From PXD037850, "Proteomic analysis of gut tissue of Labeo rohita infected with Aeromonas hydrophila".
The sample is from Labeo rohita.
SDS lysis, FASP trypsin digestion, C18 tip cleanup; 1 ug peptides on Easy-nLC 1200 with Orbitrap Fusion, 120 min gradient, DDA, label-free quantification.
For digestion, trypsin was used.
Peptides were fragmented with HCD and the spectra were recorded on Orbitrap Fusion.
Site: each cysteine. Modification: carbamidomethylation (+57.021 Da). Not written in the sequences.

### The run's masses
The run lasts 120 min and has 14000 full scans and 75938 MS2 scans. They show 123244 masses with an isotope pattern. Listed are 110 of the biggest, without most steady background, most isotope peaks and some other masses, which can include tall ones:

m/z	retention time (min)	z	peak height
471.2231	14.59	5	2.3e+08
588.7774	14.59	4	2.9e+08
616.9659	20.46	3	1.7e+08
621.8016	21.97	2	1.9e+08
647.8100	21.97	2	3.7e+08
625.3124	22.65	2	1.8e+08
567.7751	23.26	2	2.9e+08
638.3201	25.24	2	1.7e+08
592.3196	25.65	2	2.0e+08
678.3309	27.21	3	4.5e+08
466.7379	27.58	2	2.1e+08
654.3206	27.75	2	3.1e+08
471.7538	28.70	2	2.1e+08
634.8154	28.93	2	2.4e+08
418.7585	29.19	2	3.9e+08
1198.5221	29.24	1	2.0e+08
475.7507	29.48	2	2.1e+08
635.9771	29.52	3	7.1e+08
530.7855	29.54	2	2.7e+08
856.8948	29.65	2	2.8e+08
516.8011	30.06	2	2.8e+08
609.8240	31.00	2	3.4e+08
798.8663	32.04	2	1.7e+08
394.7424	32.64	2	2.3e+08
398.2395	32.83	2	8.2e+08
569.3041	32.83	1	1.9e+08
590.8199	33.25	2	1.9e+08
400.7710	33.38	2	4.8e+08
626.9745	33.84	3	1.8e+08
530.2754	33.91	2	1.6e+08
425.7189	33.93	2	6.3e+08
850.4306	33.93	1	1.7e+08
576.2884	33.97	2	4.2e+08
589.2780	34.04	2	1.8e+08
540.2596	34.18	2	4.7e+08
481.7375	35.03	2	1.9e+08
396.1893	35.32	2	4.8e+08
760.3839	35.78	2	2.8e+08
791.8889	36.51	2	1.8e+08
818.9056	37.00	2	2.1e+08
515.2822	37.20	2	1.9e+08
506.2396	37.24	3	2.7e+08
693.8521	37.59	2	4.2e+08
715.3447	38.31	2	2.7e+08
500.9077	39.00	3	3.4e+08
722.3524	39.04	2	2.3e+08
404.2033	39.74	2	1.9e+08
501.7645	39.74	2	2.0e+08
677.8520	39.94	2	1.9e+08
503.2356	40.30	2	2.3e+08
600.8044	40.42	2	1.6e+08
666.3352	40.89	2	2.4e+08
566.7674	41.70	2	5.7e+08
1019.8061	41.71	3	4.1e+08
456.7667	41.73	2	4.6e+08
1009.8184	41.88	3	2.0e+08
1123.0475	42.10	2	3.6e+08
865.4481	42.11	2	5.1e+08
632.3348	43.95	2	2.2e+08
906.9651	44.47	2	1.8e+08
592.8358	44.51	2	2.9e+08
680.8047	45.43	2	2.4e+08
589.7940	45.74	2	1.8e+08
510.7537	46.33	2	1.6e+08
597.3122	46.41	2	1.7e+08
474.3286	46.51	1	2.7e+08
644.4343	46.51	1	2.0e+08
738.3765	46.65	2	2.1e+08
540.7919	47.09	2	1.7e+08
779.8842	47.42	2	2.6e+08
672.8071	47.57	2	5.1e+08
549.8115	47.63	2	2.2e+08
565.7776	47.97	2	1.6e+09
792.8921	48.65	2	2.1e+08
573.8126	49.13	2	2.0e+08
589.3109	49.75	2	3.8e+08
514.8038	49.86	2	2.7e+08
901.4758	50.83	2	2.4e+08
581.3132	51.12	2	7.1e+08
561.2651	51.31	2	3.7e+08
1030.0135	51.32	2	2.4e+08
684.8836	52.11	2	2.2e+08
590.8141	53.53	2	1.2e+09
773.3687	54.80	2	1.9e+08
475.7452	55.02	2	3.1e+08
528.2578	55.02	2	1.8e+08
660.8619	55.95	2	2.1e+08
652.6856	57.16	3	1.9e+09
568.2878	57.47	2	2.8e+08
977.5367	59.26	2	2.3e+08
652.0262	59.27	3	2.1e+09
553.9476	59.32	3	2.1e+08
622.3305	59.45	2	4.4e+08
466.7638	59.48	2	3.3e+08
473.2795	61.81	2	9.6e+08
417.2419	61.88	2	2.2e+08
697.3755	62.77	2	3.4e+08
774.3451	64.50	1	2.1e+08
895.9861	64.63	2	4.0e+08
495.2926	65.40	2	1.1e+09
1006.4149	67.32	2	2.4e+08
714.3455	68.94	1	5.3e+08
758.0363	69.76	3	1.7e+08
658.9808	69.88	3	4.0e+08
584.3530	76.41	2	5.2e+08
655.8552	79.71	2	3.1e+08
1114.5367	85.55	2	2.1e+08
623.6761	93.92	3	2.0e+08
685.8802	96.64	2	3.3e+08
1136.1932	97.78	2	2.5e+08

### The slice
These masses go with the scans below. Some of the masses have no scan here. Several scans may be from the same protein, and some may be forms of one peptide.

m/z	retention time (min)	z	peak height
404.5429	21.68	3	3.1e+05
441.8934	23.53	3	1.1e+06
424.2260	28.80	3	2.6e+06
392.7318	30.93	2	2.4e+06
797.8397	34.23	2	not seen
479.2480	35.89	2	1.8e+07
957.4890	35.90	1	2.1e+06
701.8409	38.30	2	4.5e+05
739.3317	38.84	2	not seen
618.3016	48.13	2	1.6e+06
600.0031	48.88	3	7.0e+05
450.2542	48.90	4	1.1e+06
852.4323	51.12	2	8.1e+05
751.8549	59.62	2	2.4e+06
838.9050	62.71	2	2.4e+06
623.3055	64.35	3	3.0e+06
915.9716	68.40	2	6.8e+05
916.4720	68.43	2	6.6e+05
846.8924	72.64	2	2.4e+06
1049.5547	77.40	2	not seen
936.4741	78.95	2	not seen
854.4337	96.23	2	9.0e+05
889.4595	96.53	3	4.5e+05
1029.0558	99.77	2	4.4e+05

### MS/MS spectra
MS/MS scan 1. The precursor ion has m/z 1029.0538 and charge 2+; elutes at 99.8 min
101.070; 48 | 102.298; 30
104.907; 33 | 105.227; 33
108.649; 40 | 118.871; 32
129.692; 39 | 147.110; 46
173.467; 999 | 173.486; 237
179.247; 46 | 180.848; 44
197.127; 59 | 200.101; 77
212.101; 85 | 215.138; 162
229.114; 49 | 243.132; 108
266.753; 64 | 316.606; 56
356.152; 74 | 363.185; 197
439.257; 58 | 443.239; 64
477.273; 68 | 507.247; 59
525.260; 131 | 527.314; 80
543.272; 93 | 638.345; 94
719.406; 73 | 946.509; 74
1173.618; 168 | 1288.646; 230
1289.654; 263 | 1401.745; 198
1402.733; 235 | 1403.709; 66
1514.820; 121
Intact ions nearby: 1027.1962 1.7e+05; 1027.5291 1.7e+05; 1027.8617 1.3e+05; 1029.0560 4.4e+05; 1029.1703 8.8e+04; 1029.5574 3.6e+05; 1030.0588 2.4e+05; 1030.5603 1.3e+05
Labelled peaks:
mz,ion
147.110,y1+
363.185,y3+
946.509,y8+
1173.618,y11+
1288.646,y12+
1401.745,y13+
1514.820,y14+
243.132,b2+
543.272,b5+
525.260,b5-H2O+
638.345,b6-H2O+
215.138,a2+
101.070,immonium Q
1289.654,y12+ iso1
Interpretation: ELAQTLIDGGILDELISEK - fairly high

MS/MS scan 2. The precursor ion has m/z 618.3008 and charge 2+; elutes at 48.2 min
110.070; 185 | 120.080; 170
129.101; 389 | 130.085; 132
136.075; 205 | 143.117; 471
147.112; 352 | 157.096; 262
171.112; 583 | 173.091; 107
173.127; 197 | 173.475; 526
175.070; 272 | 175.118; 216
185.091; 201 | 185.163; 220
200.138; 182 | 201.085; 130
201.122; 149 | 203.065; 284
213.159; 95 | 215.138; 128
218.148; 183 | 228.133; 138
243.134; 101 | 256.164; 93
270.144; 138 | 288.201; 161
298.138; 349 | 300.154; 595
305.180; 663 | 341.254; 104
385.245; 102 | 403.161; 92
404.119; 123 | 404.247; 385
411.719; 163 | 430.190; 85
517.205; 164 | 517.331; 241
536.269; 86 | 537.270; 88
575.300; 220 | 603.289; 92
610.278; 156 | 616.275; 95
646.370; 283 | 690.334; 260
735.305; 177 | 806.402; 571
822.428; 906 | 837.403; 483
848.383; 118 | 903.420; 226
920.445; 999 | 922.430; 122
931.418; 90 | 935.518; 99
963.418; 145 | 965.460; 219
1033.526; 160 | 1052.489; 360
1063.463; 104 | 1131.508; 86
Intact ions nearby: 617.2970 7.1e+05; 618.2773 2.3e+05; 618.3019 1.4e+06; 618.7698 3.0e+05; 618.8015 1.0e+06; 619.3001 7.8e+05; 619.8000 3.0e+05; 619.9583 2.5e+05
Labelled peaks:
mz,ion
147.112,y1+
517.331,y4+
646.370,y5+
806.402,y6+
430.190,b4+
129.101,y1-H2O+
130.085,y1-NH3+
Interpretation: QATECEKELK - medium
Looks chimeric with: SPSQFDASELR (2+, m/z 618.80): y1+ 175.118, b2+ 185.091, y2+ 288.201, y6+ 690.334, y7+ 837.403, y8+ 965.460, y9+ 1052.489

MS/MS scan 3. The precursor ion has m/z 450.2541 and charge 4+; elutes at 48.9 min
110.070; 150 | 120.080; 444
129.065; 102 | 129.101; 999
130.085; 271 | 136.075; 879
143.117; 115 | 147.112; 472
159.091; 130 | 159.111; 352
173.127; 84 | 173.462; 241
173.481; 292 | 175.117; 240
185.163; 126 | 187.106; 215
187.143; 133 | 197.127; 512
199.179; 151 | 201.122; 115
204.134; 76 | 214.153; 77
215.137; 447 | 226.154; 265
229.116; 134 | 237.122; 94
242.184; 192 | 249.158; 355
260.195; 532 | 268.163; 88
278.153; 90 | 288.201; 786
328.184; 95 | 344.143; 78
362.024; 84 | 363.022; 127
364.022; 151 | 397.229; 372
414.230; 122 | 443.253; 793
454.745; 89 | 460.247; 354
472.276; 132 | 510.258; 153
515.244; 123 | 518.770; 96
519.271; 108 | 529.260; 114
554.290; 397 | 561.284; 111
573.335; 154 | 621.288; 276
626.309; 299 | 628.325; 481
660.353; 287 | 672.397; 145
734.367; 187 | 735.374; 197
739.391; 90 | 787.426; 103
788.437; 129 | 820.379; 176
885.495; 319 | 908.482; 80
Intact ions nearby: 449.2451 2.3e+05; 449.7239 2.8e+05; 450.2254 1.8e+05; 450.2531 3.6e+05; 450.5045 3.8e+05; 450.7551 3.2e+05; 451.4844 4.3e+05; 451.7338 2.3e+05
Labelled peaks:
mz,ion
147.112,y1+
260.195,y2+
561.284,y5+
660.353,y6+
885.495,y8+
443.253,y8++
242.184,b2+
414.230,b4+
628.325,b6+
129.101,y1-H2O+
130.085,y1-NH3+
626.309,int PKVEGD
Interpretation: LKGDVDVSVPKVEGDIK - high

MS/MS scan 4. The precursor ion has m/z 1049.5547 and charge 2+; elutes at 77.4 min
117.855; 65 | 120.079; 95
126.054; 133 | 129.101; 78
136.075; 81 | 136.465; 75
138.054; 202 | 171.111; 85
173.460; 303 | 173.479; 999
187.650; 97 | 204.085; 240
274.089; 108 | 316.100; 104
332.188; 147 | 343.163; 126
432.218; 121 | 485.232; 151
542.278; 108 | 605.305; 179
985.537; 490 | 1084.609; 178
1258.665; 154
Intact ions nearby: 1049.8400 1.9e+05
Labelled peaks:
mz,ion
332.188,y3+
605.305,y5+
985.537,y9+
1084.609,y10+
1258.665,y12+
343.163,b3+
485.232,b5+
129.101,y1-H2O+
Interpretation: ENVAAVQQSSVPGLISWGQK - fairly high

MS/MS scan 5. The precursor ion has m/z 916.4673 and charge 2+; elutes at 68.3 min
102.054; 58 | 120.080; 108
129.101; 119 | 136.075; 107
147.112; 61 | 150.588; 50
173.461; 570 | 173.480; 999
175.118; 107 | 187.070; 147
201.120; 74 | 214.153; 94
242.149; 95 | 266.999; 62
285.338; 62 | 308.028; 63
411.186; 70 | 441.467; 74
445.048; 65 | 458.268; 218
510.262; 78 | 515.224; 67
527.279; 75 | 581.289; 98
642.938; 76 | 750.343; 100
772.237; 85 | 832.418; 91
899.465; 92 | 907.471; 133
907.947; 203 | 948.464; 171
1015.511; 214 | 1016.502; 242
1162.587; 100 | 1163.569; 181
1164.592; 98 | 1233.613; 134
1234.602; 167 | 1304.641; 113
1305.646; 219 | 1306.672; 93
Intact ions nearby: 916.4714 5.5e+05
Labelled peaks:
mz,ion
175.118,y1+
458.268,y4+
1016.502,y10+
1163.569,y11+
1234.602,y12+
1305.646,y13+
242.149,b2+
527.279,b5+
411.186,b4-NH3+
510.262,b5-NH3+
581.289,b6-NH3+
214.153,a2+
907.471,parent-H2O++
907.947,parent-NH3++
102.054,immonium E
120.080,immonium F
Interpretation: QLGEVAAFGGSN[Deamidated]IEPSVR - medium

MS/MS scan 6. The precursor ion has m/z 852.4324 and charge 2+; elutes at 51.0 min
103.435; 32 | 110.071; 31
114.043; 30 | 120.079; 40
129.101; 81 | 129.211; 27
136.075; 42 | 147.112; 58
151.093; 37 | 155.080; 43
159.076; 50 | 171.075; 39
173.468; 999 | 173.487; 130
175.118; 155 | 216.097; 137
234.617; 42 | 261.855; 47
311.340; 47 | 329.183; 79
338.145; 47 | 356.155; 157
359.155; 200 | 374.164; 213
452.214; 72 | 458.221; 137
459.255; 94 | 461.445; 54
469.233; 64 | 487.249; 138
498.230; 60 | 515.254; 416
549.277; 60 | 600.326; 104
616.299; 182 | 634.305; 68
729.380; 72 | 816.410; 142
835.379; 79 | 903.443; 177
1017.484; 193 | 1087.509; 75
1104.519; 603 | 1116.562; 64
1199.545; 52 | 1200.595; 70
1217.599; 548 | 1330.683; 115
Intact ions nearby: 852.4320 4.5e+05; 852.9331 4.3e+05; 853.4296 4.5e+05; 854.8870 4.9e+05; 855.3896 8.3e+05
Labelled peaks:
mz,ion
175.118,y1+
515.254,y4+
616.299,y5+
729.380,y6+
816.410,y7+
903.443,y8+
1017.484,y9+
1104.519,y10+
1217.599,y11+
1330.683,y12+
159.076,b2+
374.164,b4+
487.249,b5+
600.326,b6+
498.230,y4-NH3+
356.155,b4-H2O+
469.233,b5-H2O+
459.255,a5+
216.097,int SQ
Interpretation: TGSQILSNSSLTPQDR - high

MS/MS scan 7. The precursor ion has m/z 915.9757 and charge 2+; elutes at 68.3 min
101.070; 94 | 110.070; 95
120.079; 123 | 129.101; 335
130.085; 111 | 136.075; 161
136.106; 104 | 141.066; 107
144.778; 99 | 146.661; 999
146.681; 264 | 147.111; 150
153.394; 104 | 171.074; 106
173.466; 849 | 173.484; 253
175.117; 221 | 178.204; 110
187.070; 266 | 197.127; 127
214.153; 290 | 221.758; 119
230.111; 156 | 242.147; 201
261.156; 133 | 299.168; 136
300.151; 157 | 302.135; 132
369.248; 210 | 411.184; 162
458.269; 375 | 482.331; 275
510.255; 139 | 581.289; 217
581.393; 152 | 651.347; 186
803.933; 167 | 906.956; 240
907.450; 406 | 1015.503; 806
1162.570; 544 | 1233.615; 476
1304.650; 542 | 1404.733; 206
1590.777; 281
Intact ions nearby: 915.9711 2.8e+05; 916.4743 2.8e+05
Labelled peaks:
mz,ion
175.117,y1+
458.269,y4+
1015.503,y10+
1162.570,y11+
1233.615,y12+
1304.650,y13+
242.147,b2+
299.168,b3+
411.184,b4-NH3+
510.255,b5-NH3+
581.289,b6-NH3+
651.347,b7-H2O+
101.070,a1+
214.153,a2+
906.956,parent-H2O++
907.450,parent-NH3++
187.070,int GE
300.151,int LGE
120.079,immonium F
Interpretation: QLGEVAAFGGSNIEPSVR - fairly high

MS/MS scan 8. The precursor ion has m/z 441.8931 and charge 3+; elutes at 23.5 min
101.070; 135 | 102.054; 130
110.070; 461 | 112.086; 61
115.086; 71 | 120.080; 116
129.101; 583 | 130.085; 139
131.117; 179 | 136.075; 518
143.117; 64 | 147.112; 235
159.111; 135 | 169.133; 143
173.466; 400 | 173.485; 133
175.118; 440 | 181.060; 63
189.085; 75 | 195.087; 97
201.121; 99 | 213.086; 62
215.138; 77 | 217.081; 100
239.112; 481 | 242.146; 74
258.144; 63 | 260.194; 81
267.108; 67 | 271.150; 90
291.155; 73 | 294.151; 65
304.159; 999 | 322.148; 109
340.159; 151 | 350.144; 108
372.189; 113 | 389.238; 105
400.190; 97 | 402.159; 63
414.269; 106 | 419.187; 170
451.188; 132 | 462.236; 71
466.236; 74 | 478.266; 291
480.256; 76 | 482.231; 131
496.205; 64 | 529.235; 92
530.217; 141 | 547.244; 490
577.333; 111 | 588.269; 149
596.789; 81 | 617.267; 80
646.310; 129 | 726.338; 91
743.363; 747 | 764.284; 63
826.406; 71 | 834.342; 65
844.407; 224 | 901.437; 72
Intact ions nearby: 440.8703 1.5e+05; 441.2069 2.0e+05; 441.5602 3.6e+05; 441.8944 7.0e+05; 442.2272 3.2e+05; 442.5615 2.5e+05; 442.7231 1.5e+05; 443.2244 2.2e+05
Labelled peaks:
mz,ion
175.118,y1+
304.159,y2+
419.187,y3+
547.244,y4+
646.310,y5+
743.363,y6+
372.189,y6++
844.407,y7+
242.146,b2+
480.256,b4+
291.155,b5++
402.159,y3-NH3+
529.235,y4-H2O+
530.217,y4-NH3+
726.338,y6-NH3+
826.406,y7-H2O+
482.231,y8-H2O++
596.789,y10-H2O++
462.236,b4-H2O+
239.112,int TH
322.148,int THT-H2O
340.159,int THT
101.070,immonium Q
102.054,immonium E
110.070,immonium H
112.086,immonium R-NH3
Interpretation: LQTHTPVQDER - high

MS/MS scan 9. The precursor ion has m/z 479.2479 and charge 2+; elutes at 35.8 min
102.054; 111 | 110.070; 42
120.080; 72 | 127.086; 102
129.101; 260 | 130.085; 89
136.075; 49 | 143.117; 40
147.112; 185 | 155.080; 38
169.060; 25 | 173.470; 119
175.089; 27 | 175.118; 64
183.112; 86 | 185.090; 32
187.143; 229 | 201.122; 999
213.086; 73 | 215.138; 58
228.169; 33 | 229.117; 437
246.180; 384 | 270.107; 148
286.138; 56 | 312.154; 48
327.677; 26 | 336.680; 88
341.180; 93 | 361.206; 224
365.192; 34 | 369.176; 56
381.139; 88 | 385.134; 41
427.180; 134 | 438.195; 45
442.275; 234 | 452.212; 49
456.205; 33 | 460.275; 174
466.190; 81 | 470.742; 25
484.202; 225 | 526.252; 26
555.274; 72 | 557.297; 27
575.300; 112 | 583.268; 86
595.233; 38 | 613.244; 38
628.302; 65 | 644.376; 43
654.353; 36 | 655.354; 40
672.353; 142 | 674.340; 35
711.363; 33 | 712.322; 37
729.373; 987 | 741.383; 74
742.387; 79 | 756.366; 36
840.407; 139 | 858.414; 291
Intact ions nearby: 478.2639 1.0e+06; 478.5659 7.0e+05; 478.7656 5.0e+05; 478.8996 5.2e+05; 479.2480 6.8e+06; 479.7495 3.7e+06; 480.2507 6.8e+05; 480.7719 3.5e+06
Labelled peaks:
mz,ion
147.112,y1+
246.180,y2+
361.206,y3+
460.275,y4+
575.300,y5+
672.353,y6+
336.680,y6++
729.373,y7+
365.192,y7++
858.414,y8+
229.117,b2+
286.138,b3+
129.101,y1-H2O+
130.085,y1-NH3+
228.169,y2-H2O+
327.677,y6-H2O++
711.363,y7-H2O+
840.407,y8-H2O+
201.122,a2+
127.086,int GP-CO
155.080,int GP
185.090,int PD-CO
213.086,int PD
270.107,int GPD
312.154,int PDV
369.176,int GPDV
427.180,int PDVD
526.252,int PDVDV
102.054,immonium E
Interpretation: VEGPDVDVK - high

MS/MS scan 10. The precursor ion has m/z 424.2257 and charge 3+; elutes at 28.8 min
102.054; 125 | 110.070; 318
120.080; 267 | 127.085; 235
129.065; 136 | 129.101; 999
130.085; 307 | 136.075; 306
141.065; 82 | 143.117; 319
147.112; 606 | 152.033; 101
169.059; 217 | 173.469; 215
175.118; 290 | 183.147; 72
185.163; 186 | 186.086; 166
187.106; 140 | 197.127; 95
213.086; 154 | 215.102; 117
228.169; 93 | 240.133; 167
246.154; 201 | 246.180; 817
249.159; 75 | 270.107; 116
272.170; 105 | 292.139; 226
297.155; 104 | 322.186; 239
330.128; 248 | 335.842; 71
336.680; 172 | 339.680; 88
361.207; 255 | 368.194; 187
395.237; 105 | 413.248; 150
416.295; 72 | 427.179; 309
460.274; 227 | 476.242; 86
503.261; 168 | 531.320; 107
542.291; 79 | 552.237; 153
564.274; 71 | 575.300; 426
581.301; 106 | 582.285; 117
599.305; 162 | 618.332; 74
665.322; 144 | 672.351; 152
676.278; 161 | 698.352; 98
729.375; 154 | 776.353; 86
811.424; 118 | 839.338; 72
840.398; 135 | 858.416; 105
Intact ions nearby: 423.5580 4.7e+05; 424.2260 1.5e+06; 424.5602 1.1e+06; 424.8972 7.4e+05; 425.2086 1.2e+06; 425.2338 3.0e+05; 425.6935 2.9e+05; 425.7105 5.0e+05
Relative to scan 9, the neutral mass is about 313.17 Da heavier. The peaks in common include that scan's y2+, y3+, y4+, y5+, y6+, y6++, y7+ and y8+. Shifted by that mass: scan 9's b2+ to 542.291 (b5+ here), b3+ to 599.305 (b6+ here).
Labelled peaks:
mz,ion
147.112,y1+
246.180,y2+
361.207,y3+
460.274,y4+
575.300,y5+
672.351,y6+
336.680,y6++
729.375,y7+
858.416,y8+
186.086,b2+
413.248,b4+
542.291,b5+
599.305,b6+
129.101,y1-H2O+
130.085,y1-NH3+
228.169,y2-H2O+
840.398,y8-H2O+
169.059,b2-NH3+
297.155,b3-NH3+
395.237,b4-H2O+
581.301,b6-H2O+
582.285,b6-NH3+
339.680,b7-H2O++
270.107,int GPD
330.128,int DVD
427.179,int PDVD
102.054,immonium E
Interpretation: GQKVEGPDVDVK - high

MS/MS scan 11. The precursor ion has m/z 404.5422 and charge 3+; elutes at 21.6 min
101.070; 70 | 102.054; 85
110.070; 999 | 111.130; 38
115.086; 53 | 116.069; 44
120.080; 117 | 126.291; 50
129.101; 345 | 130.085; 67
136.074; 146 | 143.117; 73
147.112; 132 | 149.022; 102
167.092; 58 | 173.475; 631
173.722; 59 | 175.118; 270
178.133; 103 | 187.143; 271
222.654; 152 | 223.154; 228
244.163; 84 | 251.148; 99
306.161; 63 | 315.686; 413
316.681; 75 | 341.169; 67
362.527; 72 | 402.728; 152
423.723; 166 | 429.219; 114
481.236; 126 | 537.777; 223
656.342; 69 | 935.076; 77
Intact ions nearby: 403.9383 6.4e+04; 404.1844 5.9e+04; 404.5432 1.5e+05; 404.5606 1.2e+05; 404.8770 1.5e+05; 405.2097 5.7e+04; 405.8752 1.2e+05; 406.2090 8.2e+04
Labelled peaks:
mz,ion
175.118,y1+
222.654,y3++
315.686,y5++
423.723,y7++
481.236,y8++
537.777,y9++
251.148,b2+
223.154,a2+
102.054,immonium E
110.070,immonium H
Interpretation: HLDTDGELRR - high

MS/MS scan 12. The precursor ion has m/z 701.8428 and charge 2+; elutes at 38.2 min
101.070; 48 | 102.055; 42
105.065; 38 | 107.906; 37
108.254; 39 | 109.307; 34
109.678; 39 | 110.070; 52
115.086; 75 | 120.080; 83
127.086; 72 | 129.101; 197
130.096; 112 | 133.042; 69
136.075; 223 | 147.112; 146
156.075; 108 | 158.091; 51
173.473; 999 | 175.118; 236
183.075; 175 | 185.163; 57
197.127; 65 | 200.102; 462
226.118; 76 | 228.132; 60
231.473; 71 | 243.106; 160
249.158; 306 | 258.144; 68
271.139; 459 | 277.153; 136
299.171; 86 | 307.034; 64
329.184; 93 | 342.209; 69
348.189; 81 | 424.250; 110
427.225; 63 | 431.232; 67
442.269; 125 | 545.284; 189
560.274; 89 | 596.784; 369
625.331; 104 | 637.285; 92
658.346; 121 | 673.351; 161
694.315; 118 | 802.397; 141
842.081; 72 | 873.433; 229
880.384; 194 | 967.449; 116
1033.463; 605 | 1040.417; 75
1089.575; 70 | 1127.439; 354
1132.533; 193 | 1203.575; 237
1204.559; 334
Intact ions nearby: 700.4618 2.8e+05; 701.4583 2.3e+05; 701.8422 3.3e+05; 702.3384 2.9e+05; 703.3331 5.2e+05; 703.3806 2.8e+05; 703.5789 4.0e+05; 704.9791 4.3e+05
Labelled peaks:
mz,ion
175.118,y1+
431.232,y3+
560.274,y4+
673.351,y5+
802.397,y6+
873.433,y7+
1033.463,y8+
1132.533,y9+
1203.575,y10+
200.102,b2+
271.139,b3+
158.091,y1-NH3+
183.075,b2-NH3+
299.171,int QAV
101.070,immonium Q
102.055,immonium E
133.042,immonium C(cam)
Interpretation: AQAVCAEIEQQR - high

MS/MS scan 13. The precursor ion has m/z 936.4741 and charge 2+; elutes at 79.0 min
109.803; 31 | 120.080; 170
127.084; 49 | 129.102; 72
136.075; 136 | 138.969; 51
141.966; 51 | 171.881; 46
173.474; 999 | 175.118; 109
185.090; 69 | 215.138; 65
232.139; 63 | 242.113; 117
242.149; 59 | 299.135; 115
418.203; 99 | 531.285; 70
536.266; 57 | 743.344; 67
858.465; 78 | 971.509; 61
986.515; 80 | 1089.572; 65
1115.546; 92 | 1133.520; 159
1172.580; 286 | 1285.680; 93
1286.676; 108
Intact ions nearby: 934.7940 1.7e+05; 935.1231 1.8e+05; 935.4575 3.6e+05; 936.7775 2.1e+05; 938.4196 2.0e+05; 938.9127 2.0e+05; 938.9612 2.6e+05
Labelled peaks:
mz,ion
175.118,y1+
418.203,y3+
531.285,y4+
858.465,y7+
986.515,y8+
1115.546,y9+
1172.580,y10+
1285.680,y11+
1286.676,y11+ iso1
Interpretation: ESLEQLGEQVEVINER - fairly high

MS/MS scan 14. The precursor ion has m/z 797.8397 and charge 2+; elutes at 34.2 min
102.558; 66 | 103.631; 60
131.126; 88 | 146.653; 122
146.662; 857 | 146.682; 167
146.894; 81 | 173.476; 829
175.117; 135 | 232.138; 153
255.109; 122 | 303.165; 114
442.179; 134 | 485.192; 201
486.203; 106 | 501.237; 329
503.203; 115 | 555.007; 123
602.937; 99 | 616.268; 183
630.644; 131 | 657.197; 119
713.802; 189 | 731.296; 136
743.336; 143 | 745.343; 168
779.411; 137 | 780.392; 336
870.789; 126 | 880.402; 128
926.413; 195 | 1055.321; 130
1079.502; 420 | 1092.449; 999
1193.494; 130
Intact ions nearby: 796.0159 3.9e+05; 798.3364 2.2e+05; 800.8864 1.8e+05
Labelled peaks:
mz,ion
175.117,y1+
232.138,y2+
501.237,y5+
616.268,y6+
731.296,y7+
1092.449,y10+
1193.494,y11+
503.203,b6+
255.109,b4-H2O+
485.192,b6-H2O+
Interpretation: GGTGETPTYDDGPDGR - fairly high

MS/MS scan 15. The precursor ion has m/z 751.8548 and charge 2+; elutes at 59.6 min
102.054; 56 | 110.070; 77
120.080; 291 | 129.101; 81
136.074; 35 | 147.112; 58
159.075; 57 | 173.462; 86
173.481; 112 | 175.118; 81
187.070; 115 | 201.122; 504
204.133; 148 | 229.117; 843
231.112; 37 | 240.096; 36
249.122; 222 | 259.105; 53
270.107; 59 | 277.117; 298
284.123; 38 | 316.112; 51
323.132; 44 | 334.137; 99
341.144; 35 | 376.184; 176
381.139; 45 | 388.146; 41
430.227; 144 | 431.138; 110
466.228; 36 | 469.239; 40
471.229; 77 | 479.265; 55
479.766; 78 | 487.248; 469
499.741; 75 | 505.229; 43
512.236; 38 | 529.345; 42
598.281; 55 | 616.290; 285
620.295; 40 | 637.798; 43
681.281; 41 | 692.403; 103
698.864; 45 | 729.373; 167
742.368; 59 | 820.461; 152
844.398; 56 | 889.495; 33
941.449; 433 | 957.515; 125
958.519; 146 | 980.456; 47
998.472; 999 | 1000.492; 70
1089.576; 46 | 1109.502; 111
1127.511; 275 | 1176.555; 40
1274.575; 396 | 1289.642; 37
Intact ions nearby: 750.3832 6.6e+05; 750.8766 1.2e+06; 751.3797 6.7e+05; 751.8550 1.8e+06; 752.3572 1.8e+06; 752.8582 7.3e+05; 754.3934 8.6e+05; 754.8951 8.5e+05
Labelled peaks:
mz,ion
147.112,y1+
204.133,y2+
430.227,y4+
487.248,y5+
616.290,y6+
729.373,y7+
844.398,y8+
941.449,y9+
471.229,y9++
998.472,y10+
499.741,y10++
1127.511,y11+
1274.575,y12+
637.798,y12++
229.117,b2+
376.184,b3+
505.229,b4+
129.101,y1-H2O+
469.239,y5-H2O+
598.281,y6-H2O+
980.456,y10-H2O+
1109.502,y11-H2O+
201.122,a2+
159.075,int EG-CO
187.070,int EG
249.122,int EF-CO
259.105,int EF-H2O
270.107,int GPD
277.117,int EF
284.123,int EGP
334.137,int FEG
341.144,int GPEG
512.236,int PDIEG
102.054,immonium E
120.080,immonium F
Interpretation: VEFEGPDIEGPEGK - high

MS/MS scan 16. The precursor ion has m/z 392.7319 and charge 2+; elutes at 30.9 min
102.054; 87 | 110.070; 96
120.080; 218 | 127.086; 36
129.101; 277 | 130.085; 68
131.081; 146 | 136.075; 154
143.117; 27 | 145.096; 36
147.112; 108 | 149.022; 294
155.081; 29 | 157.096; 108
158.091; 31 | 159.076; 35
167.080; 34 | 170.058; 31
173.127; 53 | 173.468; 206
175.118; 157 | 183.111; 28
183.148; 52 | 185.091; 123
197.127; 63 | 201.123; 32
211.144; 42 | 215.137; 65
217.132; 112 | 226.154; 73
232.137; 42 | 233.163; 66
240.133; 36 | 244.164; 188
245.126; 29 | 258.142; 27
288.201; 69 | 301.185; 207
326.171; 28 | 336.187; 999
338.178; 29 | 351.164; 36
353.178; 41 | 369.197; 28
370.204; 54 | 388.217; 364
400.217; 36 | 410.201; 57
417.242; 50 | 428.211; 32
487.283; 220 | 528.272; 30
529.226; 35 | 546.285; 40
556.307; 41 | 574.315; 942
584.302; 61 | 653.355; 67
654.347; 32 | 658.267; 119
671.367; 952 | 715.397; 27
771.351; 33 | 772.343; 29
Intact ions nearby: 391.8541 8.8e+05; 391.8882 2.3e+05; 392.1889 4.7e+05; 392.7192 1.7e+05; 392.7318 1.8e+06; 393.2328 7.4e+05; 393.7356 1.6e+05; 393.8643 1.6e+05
Labelled peaks:
mz,ion
147.112,y1+
244.164,y2+
301.185,y3+
388.217,y4+
487.283,y5+
574.315,y6+
671.367,y7+
336.187,y7++
211.144,b2+
129.101,y1-H2O+
130.085,y1-NH3+
226.154,y2-H2O+
370.204,y4-H2O+
556.307,y6-H2O+
653.355,y7-H2O+
654.347,y7-NH3+
183.148,a2+
127.086,int GP-CO
155.081,int GP
157.096,int PS-CO
167.080,int PS-H2O
185.091,int PS
428.211,int PSVSG
Interpretation: IPSVSGPK - high
Looks chimeric with: SAPFIECHGR (3+, m/z 391.85): b2+ 159.076, y1+ 175.118, y2+ 232.137, y3+ 369.197, y4+ 529.226, y5+ 658.267, y6+ 771.351

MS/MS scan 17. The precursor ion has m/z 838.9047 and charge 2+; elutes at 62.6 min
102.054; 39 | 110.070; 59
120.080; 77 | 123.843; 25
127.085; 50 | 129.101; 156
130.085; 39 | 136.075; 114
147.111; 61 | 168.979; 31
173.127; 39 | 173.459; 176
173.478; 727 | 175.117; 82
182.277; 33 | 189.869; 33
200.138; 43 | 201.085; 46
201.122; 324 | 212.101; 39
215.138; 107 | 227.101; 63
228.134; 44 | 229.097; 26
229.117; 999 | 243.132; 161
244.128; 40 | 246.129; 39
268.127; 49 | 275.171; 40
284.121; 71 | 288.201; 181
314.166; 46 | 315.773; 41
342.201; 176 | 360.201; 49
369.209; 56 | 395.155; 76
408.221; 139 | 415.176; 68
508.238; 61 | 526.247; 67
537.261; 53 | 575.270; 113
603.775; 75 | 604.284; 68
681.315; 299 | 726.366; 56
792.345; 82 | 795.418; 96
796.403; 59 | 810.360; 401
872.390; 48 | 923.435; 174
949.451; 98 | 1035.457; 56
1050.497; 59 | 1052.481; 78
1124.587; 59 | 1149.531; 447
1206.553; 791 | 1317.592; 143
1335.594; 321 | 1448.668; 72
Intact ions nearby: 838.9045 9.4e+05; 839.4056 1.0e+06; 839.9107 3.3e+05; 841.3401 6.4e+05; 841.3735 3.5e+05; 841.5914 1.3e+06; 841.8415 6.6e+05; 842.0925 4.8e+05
Labelled peaks:
mz,ion
147.111,y1+
408.221,y4+
537.261,y5+
681.315,y7+
810.360,y8+
923.435,y9+
1052.481,y10+
1149.531,y11+
575.270,y11++
1206.553,y12+
603.775,y12++
1335.594,y13+
1448.668,y14+
229.117,b2+
342.201,b3+
129.101,y1-H2O+
130.085,y1-NH3+
792.345,y8-H2O+
1035.457,y10-NH3+
1317.592,y13-H2O+
201.122,a2+
215.138,int EI-CO
227.101,int PE
243.132,int EI
284.121,int EGP
526.247,int PEIEG
102.054,immonium E
120.080,immonium F
Interpretation: VEIEGPEIEGSEGGFK - high

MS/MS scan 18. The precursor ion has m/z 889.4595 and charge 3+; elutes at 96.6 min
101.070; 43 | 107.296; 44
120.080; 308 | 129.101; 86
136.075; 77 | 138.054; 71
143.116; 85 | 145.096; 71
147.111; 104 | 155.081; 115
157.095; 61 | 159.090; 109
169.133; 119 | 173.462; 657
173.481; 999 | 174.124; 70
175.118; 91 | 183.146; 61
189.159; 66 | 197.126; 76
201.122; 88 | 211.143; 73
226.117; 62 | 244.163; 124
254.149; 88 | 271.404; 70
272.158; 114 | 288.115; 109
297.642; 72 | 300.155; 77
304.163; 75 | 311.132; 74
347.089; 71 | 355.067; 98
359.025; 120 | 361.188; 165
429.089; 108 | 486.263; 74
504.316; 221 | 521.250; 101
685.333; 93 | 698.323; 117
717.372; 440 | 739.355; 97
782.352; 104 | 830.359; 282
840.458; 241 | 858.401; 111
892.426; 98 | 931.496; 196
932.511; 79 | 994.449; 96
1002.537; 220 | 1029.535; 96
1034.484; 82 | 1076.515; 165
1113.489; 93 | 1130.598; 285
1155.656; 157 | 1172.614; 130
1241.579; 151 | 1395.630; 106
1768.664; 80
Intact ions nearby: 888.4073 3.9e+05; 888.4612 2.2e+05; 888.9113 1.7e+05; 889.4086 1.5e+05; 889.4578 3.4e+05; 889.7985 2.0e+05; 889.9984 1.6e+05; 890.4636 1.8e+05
Labelled peaks:
mz,ion
147.111,y1+
521.250,y5+
717.372,y7+
931.496,y9+
1002.537,y10+
288.115,b3+
1395.630,b12+
698.323,b12++
129.101,y1-H2O+
155.081,b2-H2O+
145.096,a2+
254.149,int VAT-H2O
272.158,int VAT
101.070,immonium Q
159.090,immonium W
Interpretation: TADLAQWLEHTEVAVATLPVSATDK - fairly high

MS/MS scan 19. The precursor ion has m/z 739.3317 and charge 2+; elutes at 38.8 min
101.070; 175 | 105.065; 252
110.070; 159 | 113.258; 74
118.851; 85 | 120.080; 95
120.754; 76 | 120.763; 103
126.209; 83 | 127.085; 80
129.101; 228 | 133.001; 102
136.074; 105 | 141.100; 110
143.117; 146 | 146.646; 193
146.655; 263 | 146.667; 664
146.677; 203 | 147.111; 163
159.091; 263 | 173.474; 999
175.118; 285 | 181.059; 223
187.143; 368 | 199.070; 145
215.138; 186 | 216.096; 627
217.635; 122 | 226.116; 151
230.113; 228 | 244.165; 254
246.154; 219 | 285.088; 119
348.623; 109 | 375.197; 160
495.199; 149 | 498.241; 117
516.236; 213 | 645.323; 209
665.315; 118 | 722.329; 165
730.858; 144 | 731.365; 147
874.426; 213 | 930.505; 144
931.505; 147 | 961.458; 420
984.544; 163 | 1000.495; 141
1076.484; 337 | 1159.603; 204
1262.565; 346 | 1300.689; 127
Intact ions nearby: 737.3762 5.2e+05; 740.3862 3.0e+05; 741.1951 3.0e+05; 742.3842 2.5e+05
Labelled peaks:
mz,ion
175.118,y1+
246.154,y2+
375.197,y3+
645.323,y6+
874.426,y8+
961.458,y9+
1076.484,y10+
1262.565,y11+
216.096,b2+
199.070,b2-NH3+
101.070,immonium Q
159.091,immonium W
Interpretation: SQWDSTQNGVEAR - fairly high

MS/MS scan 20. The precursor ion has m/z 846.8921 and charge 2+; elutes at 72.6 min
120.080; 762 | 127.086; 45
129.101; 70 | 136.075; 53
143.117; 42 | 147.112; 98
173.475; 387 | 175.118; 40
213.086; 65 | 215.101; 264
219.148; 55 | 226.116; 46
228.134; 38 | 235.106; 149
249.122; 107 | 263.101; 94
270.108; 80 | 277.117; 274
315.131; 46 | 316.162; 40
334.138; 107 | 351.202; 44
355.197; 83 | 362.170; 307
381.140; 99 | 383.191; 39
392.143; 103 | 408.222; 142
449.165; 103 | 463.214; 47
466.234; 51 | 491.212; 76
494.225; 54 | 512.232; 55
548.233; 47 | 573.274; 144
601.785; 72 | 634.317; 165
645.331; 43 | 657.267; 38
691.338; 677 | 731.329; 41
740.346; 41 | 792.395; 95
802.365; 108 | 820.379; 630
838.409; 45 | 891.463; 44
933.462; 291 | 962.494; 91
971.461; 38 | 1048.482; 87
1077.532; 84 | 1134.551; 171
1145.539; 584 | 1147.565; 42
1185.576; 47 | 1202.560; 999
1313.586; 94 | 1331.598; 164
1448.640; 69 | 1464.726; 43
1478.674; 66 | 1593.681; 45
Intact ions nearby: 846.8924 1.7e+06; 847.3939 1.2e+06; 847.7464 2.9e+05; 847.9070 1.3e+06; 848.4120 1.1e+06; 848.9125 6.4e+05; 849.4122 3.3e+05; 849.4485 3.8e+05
Labelled peaks:
mz,ion
147.112,y1+
351.202,y3+
408.222,y4+
634.317,y6+
691.338,y7+
820.379,y8+
933.462,y9+
1048.482,y10+
1145.539,y11+
573.274,y11++
1202.560,y12+
601.785,y12++
1331.598,y13+
1478.674,y14+
215.101,b2+
362.170,b3+
491.212,b4+
548.233,b5+
129.101,y1-H2O+
802.365,y8-H2O+
1313.586,y13-H2O+
731.329,y14-NH3++
463.214,a4+
213.086,int PD
235.106,int DF-CO
249.122,int FE-CO
263.101,int DF
270.108,int GPD
277.117,int FE
334.138,int FEG
383.191,int GPDI
392.143,int DFE
449.165,int DFEG
512.232,int PDIEG
120.080,immonium F
Interpretation: VDFEGPDIEGPEGGFK - high

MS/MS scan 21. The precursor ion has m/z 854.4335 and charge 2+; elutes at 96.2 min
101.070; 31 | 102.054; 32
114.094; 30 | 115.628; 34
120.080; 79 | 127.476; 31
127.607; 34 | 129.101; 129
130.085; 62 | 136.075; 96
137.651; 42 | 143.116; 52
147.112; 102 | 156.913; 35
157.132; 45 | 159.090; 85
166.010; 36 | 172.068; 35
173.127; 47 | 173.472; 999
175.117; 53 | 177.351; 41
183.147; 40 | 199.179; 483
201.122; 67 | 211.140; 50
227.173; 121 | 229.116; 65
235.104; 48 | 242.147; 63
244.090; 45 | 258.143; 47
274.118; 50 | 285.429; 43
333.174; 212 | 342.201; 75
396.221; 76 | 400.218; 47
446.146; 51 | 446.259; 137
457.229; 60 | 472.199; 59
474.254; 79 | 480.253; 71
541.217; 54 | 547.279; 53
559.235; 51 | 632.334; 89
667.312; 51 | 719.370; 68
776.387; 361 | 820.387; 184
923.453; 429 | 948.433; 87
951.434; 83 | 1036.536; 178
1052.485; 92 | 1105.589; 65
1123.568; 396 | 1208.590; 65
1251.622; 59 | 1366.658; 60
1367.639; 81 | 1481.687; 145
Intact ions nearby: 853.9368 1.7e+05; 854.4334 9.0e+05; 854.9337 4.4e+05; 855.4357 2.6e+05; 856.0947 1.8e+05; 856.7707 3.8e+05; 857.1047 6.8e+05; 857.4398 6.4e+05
Labelled peaks:
mz,ion
147.112,y1+
333.174,y3+
446.259,y4+
632.334,y5+
719.370,y6+
776.387,y7+
923.453,y8+
1036.536,y9+
1123.568,y10+
1251.622,y11+
1366.658,y12+
1481.687,y13+
227.173,b2+
342.201,b3+
457.229,b4+
129.101,y1-H2O+
130.085,y1-NH3+
258.143,y2-H2O+
199.179,a2+
173.127,int SL-CO
201.122,int SL
229.116,int LD
244.090,int DQ
274.118,int SW
446.146,int DDQS
472.199,int LDDQ
101.070,immonium Q
102.054,immonium E
120.080,immonium F
159.090,immonium W
Interpretation: LLDDQSLFGSWLGEK - high

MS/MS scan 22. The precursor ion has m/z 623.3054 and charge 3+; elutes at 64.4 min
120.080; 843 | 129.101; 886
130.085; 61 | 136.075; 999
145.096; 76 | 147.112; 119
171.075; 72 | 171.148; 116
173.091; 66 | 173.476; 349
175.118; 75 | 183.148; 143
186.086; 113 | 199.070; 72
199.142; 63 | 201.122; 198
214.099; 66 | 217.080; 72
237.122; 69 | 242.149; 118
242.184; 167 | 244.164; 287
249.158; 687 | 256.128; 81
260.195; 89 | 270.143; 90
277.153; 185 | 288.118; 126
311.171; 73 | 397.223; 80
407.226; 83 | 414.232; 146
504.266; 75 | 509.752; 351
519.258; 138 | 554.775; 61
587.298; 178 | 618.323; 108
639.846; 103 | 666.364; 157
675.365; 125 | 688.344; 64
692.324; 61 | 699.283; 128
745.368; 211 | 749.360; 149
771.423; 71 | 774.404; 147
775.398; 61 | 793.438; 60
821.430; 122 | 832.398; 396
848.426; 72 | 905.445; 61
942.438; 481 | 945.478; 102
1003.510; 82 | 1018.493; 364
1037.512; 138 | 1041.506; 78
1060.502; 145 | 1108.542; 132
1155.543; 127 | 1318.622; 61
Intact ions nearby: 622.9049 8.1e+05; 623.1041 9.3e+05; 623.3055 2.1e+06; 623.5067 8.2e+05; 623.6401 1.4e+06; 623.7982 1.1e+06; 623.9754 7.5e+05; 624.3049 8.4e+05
Labelled peaks:
mz,ion
147.112,y1+
244.164,y2+
407.226,y3+
942.438,y7+
1041.506,y8+
1155.543,y9+
1318.622,y10+
277.153,b2+
129.101,y1-H2O+
130.085,y1-NH3+
249.158,a2+
311.171,int NVP
699.283,int PDHWY
136.075,immonium Y
Interpretation: YLATTYNVPDHWYPK - high

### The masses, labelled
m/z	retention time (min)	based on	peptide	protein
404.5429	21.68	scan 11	HLDTDGELRR	Utrophin-like isoform X1 (A0A498LAJ2)
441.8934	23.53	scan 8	LQTHTPVQDER	Utrophin-like isoform X1 (A0A498LAJ2)
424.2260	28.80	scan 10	GQKVEGPDVDVK	Neuroblast differentiation-associated AHNAK isoform X1 (A0A498NSX2)
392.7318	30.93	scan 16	IPSVSGPK	Neuroblast differentiation-associated AHNAK isoform X1 (A0A498NSX2)
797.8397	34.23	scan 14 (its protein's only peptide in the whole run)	GGTGETPTYDDGPDGR	T-lymphocyte surface antigen Ly-9 (A0ABQ8LJD7) (rests on one peptide)
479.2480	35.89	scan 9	VEGPDVDVK	Neuroblast differentiation-associated AHNAK isoform X1 (A0A498NSX2)
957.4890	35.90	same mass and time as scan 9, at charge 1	VEGPDVDVK	Neuroblast differentiation-associated AHNAK isoform X1 (A0A498NSX2)
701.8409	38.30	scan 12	AQAVCAEIEQQR	Utrophin-like isoform X1 (A0A498LAJ2)
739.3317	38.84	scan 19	SQWDSTQNGVEAR	Utrophin-like isoform X1 (A0A498LAJ2)
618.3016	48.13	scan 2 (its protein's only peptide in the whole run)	QATECEKELK (uncertain)	Galectin (A0A498MZJ2), if the peptide is right (rests on one peptide)
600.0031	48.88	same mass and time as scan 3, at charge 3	LKGDVDVSVPKVEGDIK	Neuroblast differentiation-associated AHNAK isoform X1 (A0A498NSX2)
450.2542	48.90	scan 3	LKGDVDVSVPKVEGDIK	Neuroblast differentiation-associated AHNAK isoform X1 (A0A498NSX2)
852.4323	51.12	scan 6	TGSQILSNSSLTPQDR	Utrophin-like isoform X1 (A0A498LAJ2)
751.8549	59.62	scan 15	VEFEGPDIEGPEGK	Neuroblast differentiation-associated AHNAK isoform X1 (A0A498NSX2)
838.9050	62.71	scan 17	VEIEGPEIEGSEGGFK	Neuroblast differentiation-associated AHNAK isoform X1 (A0A498NSX2)
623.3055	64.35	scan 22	YLATTYNVPDHWYPK	Solute carrier family facilitated glucose transporter member 11-like isoform X1 (A0A498NAC9)
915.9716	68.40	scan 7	QLGEVAAFGGSNIEPSVR	Utrophin-like isoform X1 (A0A498LAJ2)
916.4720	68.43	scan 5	QLGEVAAFGGSN[Deamidated]IEPSVR (uncertain)	Utrophin-like isoform X1 (A0A498LAJ2), if the peptide is right
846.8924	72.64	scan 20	VDFEGPDIEGPEGGFK	Neuroblast differentiation-associated AHNAK isoform X1 (A0A498NSX2)
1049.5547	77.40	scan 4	ENVAAVQQSSVPGLISWGQK	Utrophin-like isoform X1 (A0A498LAJ2)
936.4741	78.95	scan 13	ESLEQLGEQVEVINER	Utrophin-like isoform X1 (A0A498LAJ2)
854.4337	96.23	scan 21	LLDDQSLFGSWLGEK	Utrophin-like isoform X1 (A0A498LAJ2)
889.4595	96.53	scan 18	TADLAQWLEHTEVAVATLPVSATDK	Utrophin-like isoform X1 (A0A498LAJ2)
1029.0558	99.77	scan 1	ELAQTLIDGGILDELISEK	Utrophin-like isoform X1 (A0A498LAJ2)

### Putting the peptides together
- Scans 1, 4, 6, 7, 8, 11, 12, 13, 18, 19 and 21: 11 peptides of Utrophin-like isoform X1 (ROHU_035838, A0A498LAJ2). These scans cover residues 496-510, 646-655, 899-910, 1001-1020, 1215-1233, 1838-1853, 2016-2040, 2065-2080, 2112-2122, 2342-2354 and 2976-2993 of its 3380 residues. Scan 5 may belong here too.
- Scans 3, 9, 10, 15, 16, 17 and 20: 7 peptides of Neuroblast differentiation-associated AHNAK isoform X1 (ROHU_014471, A0A498NSX2). These scans cover residues 938-954, 986-997, 1033-1040, 1075-1088, 1255-1270 and 1372-1387 of its 1535 residues.